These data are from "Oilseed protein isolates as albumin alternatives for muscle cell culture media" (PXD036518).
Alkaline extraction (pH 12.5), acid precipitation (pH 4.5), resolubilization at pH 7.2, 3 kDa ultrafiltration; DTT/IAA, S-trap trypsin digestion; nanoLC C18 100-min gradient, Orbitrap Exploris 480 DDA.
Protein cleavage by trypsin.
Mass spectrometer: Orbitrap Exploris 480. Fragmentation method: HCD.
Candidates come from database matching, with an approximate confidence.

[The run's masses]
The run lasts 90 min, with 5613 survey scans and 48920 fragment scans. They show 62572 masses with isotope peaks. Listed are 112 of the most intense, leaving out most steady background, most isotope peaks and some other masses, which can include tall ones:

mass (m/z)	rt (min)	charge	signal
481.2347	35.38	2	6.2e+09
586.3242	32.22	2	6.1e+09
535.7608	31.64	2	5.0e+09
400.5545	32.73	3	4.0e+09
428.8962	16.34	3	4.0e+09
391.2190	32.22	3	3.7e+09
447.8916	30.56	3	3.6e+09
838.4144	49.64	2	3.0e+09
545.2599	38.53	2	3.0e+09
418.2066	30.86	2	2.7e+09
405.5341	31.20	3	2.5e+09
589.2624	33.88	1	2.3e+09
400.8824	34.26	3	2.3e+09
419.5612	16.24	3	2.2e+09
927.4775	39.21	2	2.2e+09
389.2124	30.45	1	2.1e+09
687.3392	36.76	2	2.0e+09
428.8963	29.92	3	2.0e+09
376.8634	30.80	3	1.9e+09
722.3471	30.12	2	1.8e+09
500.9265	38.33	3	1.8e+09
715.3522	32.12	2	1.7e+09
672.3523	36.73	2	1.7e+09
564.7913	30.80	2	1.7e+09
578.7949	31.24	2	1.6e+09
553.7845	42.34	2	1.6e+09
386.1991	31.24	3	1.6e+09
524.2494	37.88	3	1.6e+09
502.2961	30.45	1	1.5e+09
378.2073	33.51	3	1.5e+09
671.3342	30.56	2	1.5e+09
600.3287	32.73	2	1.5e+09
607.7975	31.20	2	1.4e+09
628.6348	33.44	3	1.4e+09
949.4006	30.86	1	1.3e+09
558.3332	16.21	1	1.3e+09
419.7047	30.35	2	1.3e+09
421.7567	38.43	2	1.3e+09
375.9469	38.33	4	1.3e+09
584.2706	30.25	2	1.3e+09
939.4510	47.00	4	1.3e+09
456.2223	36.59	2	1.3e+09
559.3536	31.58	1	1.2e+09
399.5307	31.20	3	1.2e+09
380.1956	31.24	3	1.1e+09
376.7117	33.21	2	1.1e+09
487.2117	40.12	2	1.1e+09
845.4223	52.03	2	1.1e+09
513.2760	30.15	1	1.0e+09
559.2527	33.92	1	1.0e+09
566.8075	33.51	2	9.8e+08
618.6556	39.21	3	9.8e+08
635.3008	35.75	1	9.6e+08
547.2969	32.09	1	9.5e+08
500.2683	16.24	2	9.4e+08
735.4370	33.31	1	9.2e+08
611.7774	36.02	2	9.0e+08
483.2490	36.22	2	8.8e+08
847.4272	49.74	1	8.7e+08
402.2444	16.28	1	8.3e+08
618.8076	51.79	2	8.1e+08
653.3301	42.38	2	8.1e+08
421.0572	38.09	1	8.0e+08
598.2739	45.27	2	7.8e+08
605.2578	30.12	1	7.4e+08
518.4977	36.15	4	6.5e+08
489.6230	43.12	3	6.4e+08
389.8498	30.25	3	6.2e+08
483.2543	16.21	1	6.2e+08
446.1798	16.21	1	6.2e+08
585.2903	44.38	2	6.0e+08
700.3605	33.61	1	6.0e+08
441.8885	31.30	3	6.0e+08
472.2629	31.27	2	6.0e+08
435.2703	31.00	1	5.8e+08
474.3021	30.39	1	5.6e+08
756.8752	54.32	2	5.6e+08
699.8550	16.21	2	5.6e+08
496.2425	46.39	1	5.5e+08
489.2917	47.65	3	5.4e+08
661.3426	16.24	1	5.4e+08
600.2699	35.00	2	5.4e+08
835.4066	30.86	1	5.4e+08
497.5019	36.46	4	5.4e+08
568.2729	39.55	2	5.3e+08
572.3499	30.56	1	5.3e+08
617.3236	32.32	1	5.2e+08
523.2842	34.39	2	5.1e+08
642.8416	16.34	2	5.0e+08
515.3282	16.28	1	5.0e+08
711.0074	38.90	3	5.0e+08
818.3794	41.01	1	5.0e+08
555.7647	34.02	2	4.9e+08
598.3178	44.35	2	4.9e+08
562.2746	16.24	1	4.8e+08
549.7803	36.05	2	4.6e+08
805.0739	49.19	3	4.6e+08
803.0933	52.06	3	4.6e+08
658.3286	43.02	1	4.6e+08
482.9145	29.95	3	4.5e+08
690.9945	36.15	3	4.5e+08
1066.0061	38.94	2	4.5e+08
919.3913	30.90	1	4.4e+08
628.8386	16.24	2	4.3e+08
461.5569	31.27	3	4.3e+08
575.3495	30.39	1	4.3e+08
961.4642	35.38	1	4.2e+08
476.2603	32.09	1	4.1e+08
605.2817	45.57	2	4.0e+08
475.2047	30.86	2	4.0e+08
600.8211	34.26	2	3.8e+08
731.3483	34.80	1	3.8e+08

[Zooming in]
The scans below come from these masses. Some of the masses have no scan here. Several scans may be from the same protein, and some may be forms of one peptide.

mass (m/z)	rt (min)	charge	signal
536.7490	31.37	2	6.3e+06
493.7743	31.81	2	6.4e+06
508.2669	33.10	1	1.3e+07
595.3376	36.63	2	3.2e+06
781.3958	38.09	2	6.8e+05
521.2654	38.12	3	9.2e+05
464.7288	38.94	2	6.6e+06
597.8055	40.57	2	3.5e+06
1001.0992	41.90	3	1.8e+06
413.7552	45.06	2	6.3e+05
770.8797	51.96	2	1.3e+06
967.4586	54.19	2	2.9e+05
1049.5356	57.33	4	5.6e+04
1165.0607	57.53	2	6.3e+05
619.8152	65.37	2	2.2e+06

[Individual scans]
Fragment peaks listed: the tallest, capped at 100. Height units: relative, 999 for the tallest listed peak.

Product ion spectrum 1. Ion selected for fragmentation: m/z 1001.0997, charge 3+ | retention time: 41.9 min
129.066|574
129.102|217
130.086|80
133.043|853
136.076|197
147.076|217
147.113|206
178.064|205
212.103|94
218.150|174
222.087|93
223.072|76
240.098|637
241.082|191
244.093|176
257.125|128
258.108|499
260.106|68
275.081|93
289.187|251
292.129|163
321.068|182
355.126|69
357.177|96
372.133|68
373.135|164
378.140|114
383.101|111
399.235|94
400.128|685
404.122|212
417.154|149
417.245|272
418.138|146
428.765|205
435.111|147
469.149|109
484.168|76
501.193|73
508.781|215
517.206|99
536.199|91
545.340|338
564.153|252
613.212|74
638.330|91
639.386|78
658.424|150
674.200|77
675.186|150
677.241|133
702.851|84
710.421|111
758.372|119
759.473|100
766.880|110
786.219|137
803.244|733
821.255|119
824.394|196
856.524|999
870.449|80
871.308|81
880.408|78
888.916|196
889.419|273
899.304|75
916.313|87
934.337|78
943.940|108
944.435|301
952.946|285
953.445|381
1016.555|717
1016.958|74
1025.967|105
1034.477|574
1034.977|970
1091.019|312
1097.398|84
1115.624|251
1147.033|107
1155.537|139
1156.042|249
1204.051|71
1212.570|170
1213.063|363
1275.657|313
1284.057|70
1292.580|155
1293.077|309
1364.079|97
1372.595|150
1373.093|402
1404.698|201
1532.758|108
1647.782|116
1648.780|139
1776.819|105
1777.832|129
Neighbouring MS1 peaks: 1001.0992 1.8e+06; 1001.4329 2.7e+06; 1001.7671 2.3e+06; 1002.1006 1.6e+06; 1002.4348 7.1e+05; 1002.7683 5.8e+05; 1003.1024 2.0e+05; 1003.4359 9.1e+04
Best hit: EQC(+57.02)C(+57.02)NELYQEDQEC(+57.02)VC(+57.02)PTLKQAAK, probability 75%; else none of these, probability 25%
Interpreted peaks: 147.11 = y1, 218.15 = y2, 289.19 = y3, 417.25 = y4, 545.34 = y5, 658.42 = y6, 759.47 = y7, 856.52 = y8, 428.77 = y8++, 1016.56 = y9, 508.78 = y9++, 1115.62 = y10, 1275.66 = y11, 638.33 = y11++, 1404.70 = y12, 702.85 = y12++, 1532.76 = y13, 766.88 = y13++, 1647.78 = y14, 824.39 = y14++, 1776.82 = y15, 888.92 = y15++, 952.95 = y16++, 1034.48 = y17++, 1091.02 = y18++, 1155.54 = y19++, 1212.57 = y20++, 1292.58 = y21++, 1372.60 = y22++, 258.11 = b2, 418.14 = b3, 821.26 = b6, 934.34 = b7, 1097.40 = b8, 129.10 = y1-H2O, 130.09 = y1-NH3, 399.24 = y4-H2O, 758.37 = y13-NH3++, 880.41 = y15-NH3++, 943.94 = y16-H2O++, 944.44 = y16-NH3++, 1025.97 = y17-NH3++, 1147.03 = y19-NH3++, 1204.05 = y20-NH3++, 1284.06 = y21-NH3++, 1364.08 = y22-NH3++, 240.10 = b2-H2O, 241.08 = b2-NH3, 400.13 = b3-H2O, 674.20 = b5-H2O, 675.19 = b5-NH3, 803.24 = b6-H2O, 244.09 = NE internal, 260.11 = C(+57.02)V internal, 275.08 = C(+57.02)N internal, 292.13 = YQ internal, 321.07 = C(+57.02)C(+57.02) internal, 355.13 = QED-H2O internal, 357.18 = NEL internal, 373.14 = QED internal, 404.12 = C(+57.02)NE internal, 435.11 = C(+57.02)C(+57.02)N internal, 501.19 = QEDQ internal, 517.21 = C(+57.02)NEL internal, 536.20 = YQED internal, 564.15 = C(+57.02)C(+57.02)NE internal, 639.39 = PTLKQA internal, 133.04 = immonium C(cam), 136.08 = immonium Y, 889.42 = y15++ isotope, 953.45 = y16++ isotope, 1034.98 = y17++ isotope, 1156.04 = y19++ isotope, 1213.06 = y20++ isotope, 1293.08 = y21++ isotope, 1373.09 = y22++ isotope, 1648.78 = y14 isotope, 1777.83 = y15 isotope

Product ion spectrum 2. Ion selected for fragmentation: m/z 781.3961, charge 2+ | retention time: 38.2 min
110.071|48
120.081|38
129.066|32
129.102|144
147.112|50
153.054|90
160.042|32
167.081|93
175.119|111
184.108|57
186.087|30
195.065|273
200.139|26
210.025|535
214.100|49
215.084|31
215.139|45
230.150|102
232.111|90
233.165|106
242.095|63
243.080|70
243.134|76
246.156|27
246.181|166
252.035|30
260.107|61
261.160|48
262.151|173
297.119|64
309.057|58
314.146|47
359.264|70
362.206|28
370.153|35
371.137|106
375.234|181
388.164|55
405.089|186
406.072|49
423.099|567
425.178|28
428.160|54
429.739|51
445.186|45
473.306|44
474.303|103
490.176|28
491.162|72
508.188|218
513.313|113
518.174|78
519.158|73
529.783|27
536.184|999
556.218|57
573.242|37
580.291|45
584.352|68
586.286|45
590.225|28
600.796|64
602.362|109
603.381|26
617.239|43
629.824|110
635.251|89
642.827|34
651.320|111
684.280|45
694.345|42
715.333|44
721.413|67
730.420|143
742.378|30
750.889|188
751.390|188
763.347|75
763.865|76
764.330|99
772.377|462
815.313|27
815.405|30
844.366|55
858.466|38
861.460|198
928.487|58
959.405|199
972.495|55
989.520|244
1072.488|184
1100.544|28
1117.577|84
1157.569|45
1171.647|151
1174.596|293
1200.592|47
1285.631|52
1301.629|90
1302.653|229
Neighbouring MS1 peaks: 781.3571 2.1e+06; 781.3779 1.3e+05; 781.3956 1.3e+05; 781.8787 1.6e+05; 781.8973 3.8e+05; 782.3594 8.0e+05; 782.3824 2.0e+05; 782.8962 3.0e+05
Best hit: FITKLDEEGGPEAR, probability 50%; else FLTKLDEEGGPEAR, probability 50%
I/L variants: identical fragment masses.
Interpreted peaks, taking the likeliest candidate: 175.12 = y1, 246.16 = y2, 715.33 = y7, 959.41 = y9, 1072.49 = y10, 1200.59 = y11, 600.80 = y11++, 1301.63 = y12, 651.32 = y12++, 261.16 = b2, 362.21 = b3, 603.38 = b5, 694.35 = b13++, 233.17 = a2, 120.08 = immonium F

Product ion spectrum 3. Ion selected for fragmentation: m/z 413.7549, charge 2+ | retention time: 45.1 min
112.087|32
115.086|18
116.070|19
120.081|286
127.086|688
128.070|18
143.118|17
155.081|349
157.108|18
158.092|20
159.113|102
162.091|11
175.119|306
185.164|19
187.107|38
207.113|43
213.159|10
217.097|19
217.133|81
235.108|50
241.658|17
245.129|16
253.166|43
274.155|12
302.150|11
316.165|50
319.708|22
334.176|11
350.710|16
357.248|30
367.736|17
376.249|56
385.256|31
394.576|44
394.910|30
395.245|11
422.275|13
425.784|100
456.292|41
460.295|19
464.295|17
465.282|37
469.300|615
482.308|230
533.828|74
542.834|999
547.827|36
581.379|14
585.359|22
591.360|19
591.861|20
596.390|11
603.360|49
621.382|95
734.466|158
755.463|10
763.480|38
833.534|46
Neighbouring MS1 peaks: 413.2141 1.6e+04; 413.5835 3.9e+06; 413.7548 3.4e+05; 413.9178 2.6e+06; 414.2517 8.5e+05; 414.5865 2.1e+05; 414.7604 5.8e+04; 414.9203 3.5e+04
Best hit: AGIIDPLK, probability 35%; else none of these, probability 65%
Interpreted peaks: 357.25 = y3, 585.36 = y5, 755.46 = y7

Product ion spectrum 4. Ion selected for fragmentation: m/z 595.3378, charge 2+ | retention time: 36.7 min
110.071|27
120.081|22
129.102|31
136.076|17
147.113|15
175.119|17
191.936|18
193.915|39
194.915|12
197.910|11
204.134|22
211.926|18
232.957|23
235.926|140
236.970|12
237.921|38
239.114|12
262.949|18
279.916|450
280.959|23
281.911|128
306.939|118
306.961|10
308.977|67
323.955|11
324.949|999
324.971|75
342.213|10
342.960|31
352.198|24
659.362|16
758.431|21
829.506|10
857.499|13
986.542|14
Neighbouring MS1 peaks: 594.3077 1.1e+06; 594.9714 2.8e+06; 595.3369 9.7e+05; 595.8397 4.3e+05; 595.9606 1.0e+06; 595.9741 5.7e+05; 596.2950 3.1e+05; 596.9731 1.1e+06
Best hit: RGGAGFIVVEGK, probability 90%
Interpreted peaks: 147.11 = y1, 204.13 = y2, 659.36 = b7, 758.43 = b8, 857.50 = b9, 986.54 = b10, 129.10 = y1-H2O, 829.51 = a9, 120.08 = immonium F

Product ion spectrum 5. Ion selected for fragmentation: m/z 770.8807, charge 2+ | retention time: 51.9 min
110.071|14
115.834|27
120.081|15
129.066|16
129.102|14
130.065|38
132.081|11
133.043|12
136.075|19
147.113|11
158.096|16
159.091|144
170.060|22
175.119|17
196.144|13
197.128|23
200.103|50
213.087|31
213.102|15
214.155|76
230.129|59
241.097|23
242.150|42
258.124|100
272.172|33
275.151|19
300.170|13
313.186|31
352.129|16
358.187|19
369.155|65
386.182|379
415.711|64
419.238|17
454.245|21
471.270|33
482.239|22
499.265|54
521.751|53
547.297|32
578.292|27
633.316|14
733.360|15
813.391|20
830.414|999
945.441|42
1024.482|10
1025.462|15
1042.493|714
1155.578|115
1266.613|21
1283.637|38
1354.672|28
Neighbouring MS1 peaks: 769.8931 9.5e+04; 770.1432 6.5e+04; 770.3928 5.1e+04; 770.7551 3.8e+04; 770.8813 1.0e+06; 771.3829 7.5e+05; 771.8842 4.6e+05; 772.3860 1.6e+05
Best hit: WAQLPDPGEQFPR, probability 99%
Interpreted peaks: 175.12 = y1, 272.17 = y2, 419.24 = y3, 547.30 = y4, 733.36 = y6, 830.41 = y7, 415.71 = y7++, 945.44 = y8, 1042.49 = y9, 521.75 = y9++, 1155.58 = y10, 578.29 = y10++, 1283.64 = y11, 1354.67 = y12, 258.12 = b2, 386.18 = b3, 499.27 = b4, 813.39 = y7-NH3, 1024.48 = y9-H2O, 1025.46 = y9-NH3, 1266.61 = y11-NH3, 633.32 = y11-H2O++, 369.16 = b3-NH3, 482.24 = b4-NH3, 230.13 = a2, 358.19 = a3, 471.27 = a4, 200.10 = AQ internal, 213.09 = PD internal, 214.16 = QL-CO internal, 242.15 = QL internal, 313.19 = AQL internal, 120.08 = immonium F, 159.09 = immonium W

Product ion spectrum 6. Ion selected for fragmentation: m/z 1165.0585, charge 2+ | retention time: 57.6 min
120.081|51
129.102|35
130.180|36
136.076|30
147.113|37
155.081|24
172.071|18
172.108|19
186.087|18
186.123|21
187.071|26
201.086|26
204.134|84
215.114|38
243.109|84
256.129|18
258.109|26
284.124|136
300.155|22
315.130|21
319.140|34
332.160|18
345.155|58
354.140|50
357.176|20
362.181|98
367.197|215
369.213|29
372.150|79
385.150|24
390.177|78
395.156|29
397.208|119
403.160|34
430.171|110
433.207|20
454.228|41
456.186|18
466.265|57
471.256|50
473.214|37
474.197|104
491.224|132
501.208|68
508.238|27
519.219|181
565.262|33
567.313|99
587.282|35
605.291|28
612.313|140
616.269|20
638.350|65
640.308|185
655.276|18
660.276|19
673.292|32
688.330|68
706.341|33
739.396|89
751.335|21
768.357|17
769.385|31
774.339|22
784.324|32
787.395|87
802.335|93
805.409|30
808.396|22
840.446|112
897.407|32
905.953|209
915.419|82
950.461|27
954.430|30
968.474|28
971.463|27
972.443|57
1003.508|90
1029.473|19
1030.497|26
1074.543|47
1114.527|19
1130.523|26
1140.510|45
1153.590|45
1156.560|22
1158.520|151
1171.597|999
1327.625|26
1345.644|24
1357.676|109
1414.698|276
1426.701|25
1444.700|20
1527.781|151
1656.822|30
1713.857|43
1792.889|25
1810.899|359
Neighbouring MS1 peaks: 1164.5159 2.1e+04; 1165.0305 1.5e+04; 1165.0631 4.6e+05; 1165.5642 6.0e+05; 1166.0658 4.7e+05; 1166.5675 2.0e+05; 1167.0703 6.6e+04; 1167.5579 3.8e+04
Best hit: FGGGAEPGELGWPAYTTATVYGK, probability 99%
Interpreted peaks: 147.11 = y1, 204.13 = y2, 367.20 = y3, 466.27 = y4, 567.31 = y5, 638.35 = y6, 739.40 = y7, 840.45 = y8, 1003.51 = y9, 1074.54 = y10, 1171.60 = y11, 1357.68 = y12, 1414.70 = y13, 1527.78 = y14, 1656.82 = y15, 1713.86 = y16, 1810.90 = y17, 905.95 = y17++, 319.14 = b4, 390.18 = b5, 519.22 = b6, 616.27 = b7, 673.29 = b8, 802.34 = b9, 915.42 = b10, 972.44 = b11, 1158.52 = b12, 129.10 = y1-H2O, 186.12 = y2-H2O, 1153.59 = y11-H2O, 1792.89 = y17-H2O, 501.21 = b6-H2O, 655.28 = b8-H2O, 784.32 = b9-H2O, 897.41 = b10-H2O, 954.43 = b11-H2O, 1140.51 = b12-H2O, 362.18 = a5, 491.22 = a6, 774.34 = a9, 1130.52 = a12, 155.08 = PG internal, 172.07 = GGG internal, 186.09 = GGA internal, 187.07 = GE internal, 201.09 = AE internal, 243.11 = GGGA internal, 258.11 = GAE internal, 284.12 = EPG internal, 300.16 = GEL internal, 315.13 = GGAE internal, 332.16 = PAY internal, 357.18 = GELG internal, 397.21 = PGEL internal, 433.21 = PAYT internal, 454.23 = PGELG internal, 605.29 = PAYTTA internal, 640.31 = PGELGW internal, 120.08 = immonium F, 136.08 = immonium Y

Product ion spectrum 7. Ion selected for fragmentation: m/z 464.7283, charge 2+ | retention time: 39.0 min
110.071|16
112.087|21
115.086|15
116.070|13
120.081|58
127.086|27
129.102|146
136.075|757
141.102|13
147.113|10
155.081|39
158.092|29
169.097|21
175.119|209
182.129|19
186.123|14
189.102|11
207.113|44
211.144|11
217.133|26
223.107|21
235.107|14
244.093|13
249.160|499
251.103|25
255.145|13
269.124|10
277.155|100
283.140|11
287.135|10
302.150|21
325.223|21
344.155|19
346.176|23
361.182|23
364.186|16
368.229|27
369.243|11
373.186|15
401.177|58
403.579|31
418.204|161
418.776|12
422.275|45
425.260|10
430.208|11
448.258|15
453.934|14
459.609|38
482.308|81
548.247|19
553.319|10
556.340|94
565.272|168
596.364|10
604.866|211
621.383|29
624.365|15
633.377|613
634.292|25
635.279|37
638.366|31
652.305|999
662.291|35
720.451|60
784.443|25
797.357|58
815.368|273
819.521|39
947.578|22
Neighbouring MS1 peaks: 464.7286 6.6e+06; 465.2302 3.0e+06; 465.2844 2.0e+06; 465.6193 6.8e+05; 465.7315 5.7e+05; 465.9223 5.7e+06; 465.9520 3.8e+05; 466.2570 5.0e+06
Best hit: LYSFGGER, probability 99%
Interpreted peaks: 175.12 = y1, 361.18 = y3, 418.20 = y4, 565.27 = y5, 283.14 = y5++, 652.31 = y6, 815.37 = y7, 277.16 = b2, 364.19 = b3, 158.09 = y1-NH3, 287.14 = y2-NH3, 344.16 = y3-NH3, 401.18 = y4-NH3, 548.25 = y5-NH3, 634.29 = y6-H2O, 635.28 = y6-NH3, 797.36 = y7-H2O, 346.18 = b3-H2O, 249.16 = a2, 207.11 = SF-CO internal, 223.11 = YS-CO internal, 235.11 = SF internal, 244.09 = GGE internal, 251.10 = YS internal, 112.09 = immonium R-NH3, 120.08 = immonium F, 136.08 = immonium Y

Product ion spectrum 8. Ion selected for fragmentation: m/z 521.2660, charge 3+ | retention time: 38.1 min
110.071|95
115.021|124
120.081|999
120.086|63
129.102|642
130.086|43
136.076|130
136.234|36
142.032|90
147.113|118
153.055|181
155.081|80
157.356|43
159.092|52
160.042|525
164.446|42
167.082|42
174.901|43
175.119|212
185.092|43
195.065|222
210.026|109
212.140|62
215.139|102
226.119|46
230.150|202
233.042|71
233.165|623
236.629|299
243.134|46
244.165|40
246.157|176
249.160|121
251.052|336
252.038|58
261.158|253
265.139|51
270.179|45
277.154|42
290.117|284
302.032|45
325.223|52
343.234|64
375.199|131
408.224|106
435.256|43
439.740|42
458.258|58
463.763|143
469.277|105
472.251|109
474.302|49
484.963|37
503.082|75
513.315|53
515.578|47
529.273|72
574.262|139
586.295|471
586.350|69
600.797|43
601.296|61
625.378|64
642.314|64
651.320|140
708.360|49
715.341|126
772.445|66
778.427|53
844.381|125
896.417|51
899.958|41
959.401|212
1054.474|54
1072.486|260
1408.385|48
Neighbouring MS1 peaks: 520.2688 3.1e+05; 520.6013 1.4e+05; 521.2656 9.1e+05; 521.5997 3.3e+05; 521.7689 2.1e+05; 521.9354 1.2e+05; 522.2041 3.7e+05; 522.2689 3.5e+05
Best hit: FITKLDEEGGPEAR, probability 50%; else FLTKLDEEGGPEAR, probability 50%
I/L variants: identical fragment masses.
Interpreted peaks, taking the likeliest candidate: 175.12 = y1, 246.16 = y2, 375.20 = y3, 472.25 = y4, 236.63 = y4++, 529.27 = y5, 265.14 = y5++, 586.30 = y6, 715.34 = y7, 844.38 = y8, 959.40 = y9, 1072.49 = y10, 600.80 = y11++, 651.32 = y12++, 261.16 = b2, 1054.47 = y10-H2O, 642.31 = y12-H2O++, 233.17 = a2, 155.08 = GP internal, 212.14 = TK-H2O internal, 215.14 = IT internal, 230.15 = TK internal, 325.22 = ITK-H2O internal, 343.23 = ITK internal, 458.26 = TKLD internal, 120.08 = immonium F, 601.30 = y11++ isotope

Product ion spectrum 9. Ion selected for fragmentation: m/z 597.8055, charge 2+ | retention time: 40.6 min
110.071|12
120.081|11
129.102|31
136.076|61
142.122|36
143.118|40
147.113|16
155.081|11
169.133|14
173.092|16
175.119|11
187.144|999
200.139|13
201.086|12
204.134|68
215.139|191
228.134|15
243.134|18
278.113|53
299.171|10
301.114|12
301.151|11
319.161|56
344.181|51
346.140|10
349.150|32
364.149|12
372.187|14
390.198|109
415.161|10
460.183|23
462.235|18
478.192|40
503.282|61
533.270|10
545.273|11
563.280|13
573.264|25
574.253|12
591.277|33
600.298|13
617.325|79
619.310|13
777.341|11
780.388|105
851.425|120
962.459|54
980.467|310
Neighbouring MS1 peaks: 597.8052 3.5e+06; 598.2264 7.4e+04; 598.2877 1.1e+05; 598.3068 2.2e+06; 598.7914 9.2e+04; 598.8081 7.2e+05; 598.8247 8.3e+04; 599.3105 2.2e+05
Best hit: TIEAYNIADGK, probability 99%
Interpreted peaks: 147.11 = y1, 204.13 = y2, 319.16 = y3, 390.20 = y4, 503.28 = y5, 617.33 = y6, 780.39 = y7, 851.43 = y8, 980.47 = y9, 215.14 = b2, 344.18 = b3, 129.10 = y1-H2O, 301.15 = y3-H2O, 372.19 = y4-H2O, 600.30 = y6-NH3, 962.46 = y9-H2O, 187.14 = a2, 173.09 = EA-CO internal, 200.14 = NI-CO internal, 201.09 = EA internal, 228.13 = NI internal, 243.13 = IE internal, 278.11 = YN internal, 299.17 = NIA internal, 346.14 = EAY-H2O internal, 349.15 = AYN internal, 364.15 = EAY internal, 462.24 = AYNI internal, 478.19 = EAYN internal, 136.08 = immonium Y

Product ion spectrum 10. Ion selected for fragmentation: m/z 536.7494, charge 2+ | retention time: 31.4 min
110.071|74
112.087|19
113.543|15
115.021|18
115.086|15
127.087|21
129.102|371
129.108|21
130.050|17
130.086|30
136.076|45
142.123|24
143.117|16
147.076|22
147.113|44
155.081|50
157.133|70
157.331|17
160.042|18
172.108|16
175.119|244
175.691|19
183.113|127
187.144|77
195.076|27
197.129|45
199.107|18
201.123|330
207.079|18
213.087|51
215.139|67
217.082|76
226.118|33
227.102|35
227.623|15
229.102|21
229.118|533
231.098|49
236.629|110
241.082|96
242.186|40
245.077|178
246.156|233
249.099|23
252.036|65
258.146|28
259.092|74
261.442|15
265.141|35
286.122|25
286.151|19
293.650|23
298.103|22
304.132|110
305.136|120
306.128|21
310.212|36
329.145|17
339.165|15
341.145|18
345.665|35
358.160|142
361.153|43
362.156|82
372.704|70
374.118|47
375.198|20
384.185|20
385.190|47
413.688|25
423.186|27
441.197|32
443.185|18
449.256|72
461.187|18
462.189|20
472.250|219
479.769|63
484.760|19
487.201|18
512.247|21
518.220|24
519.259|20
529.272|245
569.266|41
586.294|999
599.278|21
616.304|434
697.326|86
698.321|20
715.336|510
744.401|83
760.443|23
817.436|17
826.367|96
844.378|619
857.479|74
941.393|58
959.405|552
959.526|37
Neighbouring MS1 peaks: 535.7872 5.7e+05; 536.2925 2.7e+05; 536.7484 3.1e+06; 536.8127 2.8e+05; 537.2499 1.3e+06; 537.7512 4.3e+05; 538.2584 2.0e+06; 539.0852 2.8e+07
Best hit: LDEEGGPEAR, probability 99%
Interpreted peaks: 175.12 = y1, 246.16 = y2, 375.20 = y3, 472.25 = y4, 529.27 = y5, 265.14 = y5++, 586.29 = y6, 293.65 = y6++, 715.34 = y7, 844.38 = y8, 959.41 = y9, 229.12 = b2, 358.16 = b3, 487.20 = b4, 512.25 = y5-NH3, 569.27 = y6-NH3, 697.33 = y7-H2O, 826.37 = y8-H2O, 413.69 = y8-H2O++, 941.39 = y9-H2O, 201.12 = a2, 127.09 = GP-CO internal, 155.08 = GP internal, 199.11 = PE-CO internal, 217.08 = DE-CO internal, 227.10 = PE internal, 231.10 = EE-CO internal, 241.08 = EE-H2O internal, 245.08 = DE internal, 259.09 = EE internal, 341.15 = EGGP internal, 374.12 = DEE internal, 112.09 = immonium R-NH3

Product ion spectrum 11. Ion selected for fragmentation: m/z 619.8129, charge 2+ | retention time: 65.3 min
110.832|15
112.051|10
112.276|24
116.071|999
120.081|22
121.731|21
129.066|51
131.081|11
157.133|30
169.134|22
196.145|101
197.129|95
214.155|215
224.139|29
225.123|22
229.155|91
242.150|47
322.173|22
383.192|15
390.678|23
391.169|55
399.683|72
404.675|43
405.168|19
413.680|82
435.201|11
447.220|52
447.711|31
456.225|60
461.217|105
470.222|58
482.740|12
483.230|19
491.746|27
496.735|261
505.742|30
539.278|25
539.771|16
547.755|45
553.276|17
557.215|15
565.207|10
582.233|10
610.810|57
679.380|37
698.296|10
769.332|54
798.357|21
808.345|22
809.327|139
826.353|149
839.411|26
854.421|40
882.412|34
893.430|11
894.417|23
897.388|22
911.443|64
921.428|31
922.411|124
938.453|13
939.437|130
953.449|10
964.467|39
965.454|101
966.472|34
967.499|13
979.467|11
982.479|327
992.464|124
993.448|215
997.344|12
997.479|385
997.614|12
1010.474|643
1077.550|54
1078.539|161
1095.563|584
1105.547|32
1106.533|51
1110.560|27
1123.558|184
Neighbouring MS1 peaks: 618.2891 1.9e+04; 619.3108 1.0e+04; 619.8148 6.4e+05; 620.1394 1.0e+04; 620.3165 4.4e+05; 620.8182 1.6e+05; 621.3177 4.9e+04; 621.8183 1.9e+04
Best hit: no reliable match

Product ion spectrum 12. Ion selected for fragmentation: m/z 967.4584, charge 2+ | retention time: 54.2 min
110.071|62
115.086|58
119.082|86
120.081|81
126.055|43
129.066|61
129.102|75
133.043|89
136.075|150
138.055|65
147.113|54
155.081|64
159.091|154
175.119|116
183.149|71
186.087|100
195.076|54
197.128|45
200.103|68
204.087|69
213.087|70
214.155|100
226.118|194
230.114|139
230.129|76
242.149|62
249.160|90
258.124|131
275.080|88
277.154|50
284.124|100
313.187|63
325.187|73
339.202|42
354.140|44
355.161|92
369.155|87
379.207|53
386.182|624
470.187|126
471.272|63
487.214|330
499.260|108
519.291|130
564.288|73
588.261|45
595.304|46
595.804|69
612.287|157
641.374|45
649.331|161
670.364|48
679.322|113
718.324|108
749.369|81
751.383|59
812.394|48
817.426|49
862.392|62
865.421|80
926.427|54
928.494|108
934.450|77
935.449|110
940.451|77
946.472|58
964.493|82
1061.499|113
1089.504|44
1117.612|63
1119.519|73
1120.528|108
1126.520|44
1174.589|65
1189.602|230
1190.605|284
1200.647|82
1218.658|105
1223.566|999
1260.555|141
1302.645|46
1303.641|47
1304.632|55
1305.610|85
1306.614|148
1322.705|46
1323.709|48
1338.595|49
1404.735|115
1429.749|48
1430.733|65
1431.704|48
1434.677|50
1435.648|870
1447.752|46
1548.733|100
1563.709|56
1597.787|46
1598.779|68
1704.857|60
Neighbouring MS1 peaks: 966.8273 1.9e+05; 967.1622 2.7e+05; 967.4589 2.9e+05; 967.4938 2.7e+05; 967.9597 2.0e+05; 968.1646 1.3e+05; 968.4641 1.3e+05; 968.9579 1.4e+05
Best hit: WAQLPDPGEQYPTFER, probability 99%
Interpreted peaks: 175.12 = y1, 649.33 = y5, 812.39 = y6, 940.45 = y7, 1126.52 = y9, 1223.57 = y10, 612.29 = y10++, 1338.60 = y11, 1435.65 = y12, 718.32 = y12++, 1548.73 = y13, 258.12 = b2, 386.18 = b3, 865.42 = b8, 369.16 = b3-NH3, 230.13 = a2, 284.12 = PGE internal, 313.19 = AQL internal, 339.20 = QLP internal, 120.08 = immonium F, 136.08 = immonium Y, 159.09 = immonium W

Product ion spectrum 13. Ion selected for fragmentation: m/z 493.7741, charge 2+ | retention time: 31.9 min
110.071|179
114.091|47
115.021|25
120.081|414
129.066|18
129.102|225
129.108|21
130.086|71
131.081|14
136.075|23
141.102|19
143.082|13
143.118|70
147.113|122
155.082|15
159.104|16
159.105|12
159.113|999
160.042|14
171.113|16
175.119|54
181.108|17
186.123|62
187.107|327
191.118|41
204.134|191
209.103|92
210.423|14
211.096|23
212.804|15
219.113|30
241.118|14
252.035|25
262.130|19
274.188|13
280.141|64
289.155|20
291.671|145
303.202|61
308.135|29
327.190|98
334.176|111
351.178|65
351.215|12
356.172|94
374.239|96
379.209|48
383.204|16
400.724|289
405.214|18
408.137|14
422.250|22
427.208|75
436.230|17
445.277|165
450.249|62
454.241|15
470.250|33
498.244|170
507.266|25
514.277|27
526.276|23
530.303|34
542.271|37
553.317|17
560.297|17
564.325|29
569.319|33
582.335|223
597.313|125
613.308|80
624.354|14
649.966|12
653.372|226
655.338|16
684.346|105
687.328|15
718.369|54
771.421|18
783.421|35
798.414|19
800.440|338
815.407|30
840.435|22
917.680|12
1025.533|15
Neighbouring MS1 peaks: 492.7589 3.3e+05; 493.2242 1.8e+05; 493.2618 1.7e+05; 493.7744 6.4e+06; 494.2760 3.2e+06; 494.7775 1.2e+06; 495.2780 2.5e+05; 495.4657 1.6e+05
Best hit: SVFAHAAVGK, probability 99%
Interpreted peaks: 147.11 = y1, 204.13 = y2, 303.20 = y3, 374.24 = y4, 445.28 = y5, 582.34 = y6, 291.67 = y6++, 653.37 = y7, 327.19 = y7++, 800.44 = y8, 400.72 = y8++, 187.11 = b2, 334.18 = b3, 405.21 = b4, 542.27 = b5, 613.31 = b6, 684.35 = b7, 783.42 = b8, 840.44 = b9, 129.10 = y1-H2O, 130.09 = y1-NH3, 186.12 = y2-H2O, 383.20 = b8-H2O++, 159.11 = a2, 514.28 = a5, 143.08 = AA internal, 143.12 = AV-CO internal, 171.11 = AV internal, 181.11 = AH-CO internal, 191.12 = FA-CO internal, 209.10 = AH internal, 219.11 = FA internal, 280.14 = AHA internal, 351.18 = AHAA internal, 356.17 = FAH internal, 379.21 = HAAV internal, 427.21 = FAHA internal, 110.07 = immonium H, 120.08 = immonium F

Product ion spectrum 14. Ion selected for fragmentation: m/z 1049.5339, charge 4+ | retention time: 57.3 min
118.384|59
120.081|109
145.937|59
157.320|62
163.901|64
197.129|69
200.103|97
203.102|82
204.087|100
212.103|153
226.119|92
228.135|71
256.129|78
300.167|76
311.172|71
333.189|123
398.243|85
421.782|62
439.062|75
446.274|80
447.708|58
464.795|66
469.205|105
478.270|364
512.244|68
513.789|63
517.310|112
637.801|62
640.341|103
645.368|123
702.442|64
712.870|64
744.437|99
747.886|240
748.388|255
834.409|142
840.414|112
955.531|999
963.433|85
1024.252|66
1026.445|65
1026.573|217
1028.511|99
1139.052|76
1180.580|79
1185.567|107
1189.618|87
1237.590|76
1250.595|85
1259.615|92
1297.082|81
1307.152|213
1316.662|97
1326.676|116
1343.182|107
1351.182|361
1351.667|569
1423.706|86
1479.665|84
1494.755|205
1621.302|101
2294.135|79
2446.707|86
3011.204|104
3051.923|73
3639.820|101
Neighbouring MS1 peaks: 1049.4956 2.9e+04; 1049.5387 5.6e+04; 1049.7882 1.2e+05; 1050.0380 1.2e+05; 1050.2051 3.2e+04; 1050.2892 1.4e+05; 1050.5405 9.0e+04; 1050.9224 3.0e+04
Best hit: TPNISIDKHLYVFDFNTHTWSIAPAN(+0.98)GQAPNVQALGTR, probability 55%; else none of these, probability 45%
Interpreted peaks: 333.19 = y3, 446.27 = y4, 517.31 = y5, 645.37 = y6, 744.44 = y7, 955.53 = y9, 478.27 = y9++, 1026.57 = y10, 513.79 = y10++, 1326.68 = y13, 1494.76 = y15, 747.89 = y15++, 1351.18 = b23++, 1307.15 = b22-NH3++, 200.10 = QA internal, 212.10 = PN internal, 228.14 = NI internal, 311.17 = PNV internal, 469.21 = PAN(+0.98)GQ internal, 120.08 = immonium F, 748.39 = y15++ isotope

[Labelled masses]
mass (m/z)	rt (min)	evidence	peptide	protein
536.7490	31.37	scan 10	LDEEGGPEAR	BnaAnng10080D protein (A0A078II13)
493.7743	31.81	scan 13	SVFAHAAVGK	BnaAnng10080D protein (A0A078II13)
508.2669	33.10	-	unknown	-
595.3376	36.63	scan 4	RGGAGFIVVEGK	BnaAnng10080D protein (A0A078II13)
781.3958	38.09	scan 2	FITKLDEEGGPEAR (I or L uncertain)	BnaAnng10080D protein (A0A078II13)
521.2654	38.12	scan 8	FITKLDEEGGPEAR (I or L uncertain)	BnaAnng10080D protein (A0A078II13)
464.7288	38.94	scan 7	LYSFGGER	BnaAnng10080D protein (A0A078II13)
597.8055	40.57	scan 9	TIEAYNIADGK	BnaAnng10080D protein (A0A078II13)
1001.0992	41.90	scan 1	EQC(+57.02)C(+57.02)NELYQEDQEC(+57.02)VC(+57.02)PTLKQAAK (uncertain)	-
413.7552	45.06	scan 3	AGIIDPLK (only a guess)	hypothetical protein (A0A816IAK2), if the peptide is right
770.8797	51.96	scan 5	WAQLPDPGEQFPR	BnaAnng10080D protein (A0A078II13)
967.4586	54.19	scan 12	WAQLPDPGEQYPTFER	a variant or close relative of BnaAnng10080D protein (A0A078II13)
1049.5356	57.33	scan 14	TPNISIDKHLYVFDFNTHTWSIAPAN(+0.98)GQAPNVQALGTR (uncertain)	BnaAnng10080D protein (A0A078II13), if the peptide is right
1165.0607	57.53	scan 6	FGGGAEPGELGWPAYTTATVYGK	BnaAnng10080D protein (A0A078II13)
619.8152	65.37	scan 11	unknown	-

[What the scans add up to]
- Scans 2, 4, 5, 6, 7, 8, 9, 10, 12 and 13: 9 peptides of BnaAnng10080D protein (BnaAnng10080D, A0A078II13) or of its close relatives. Scan 14 may belong here too.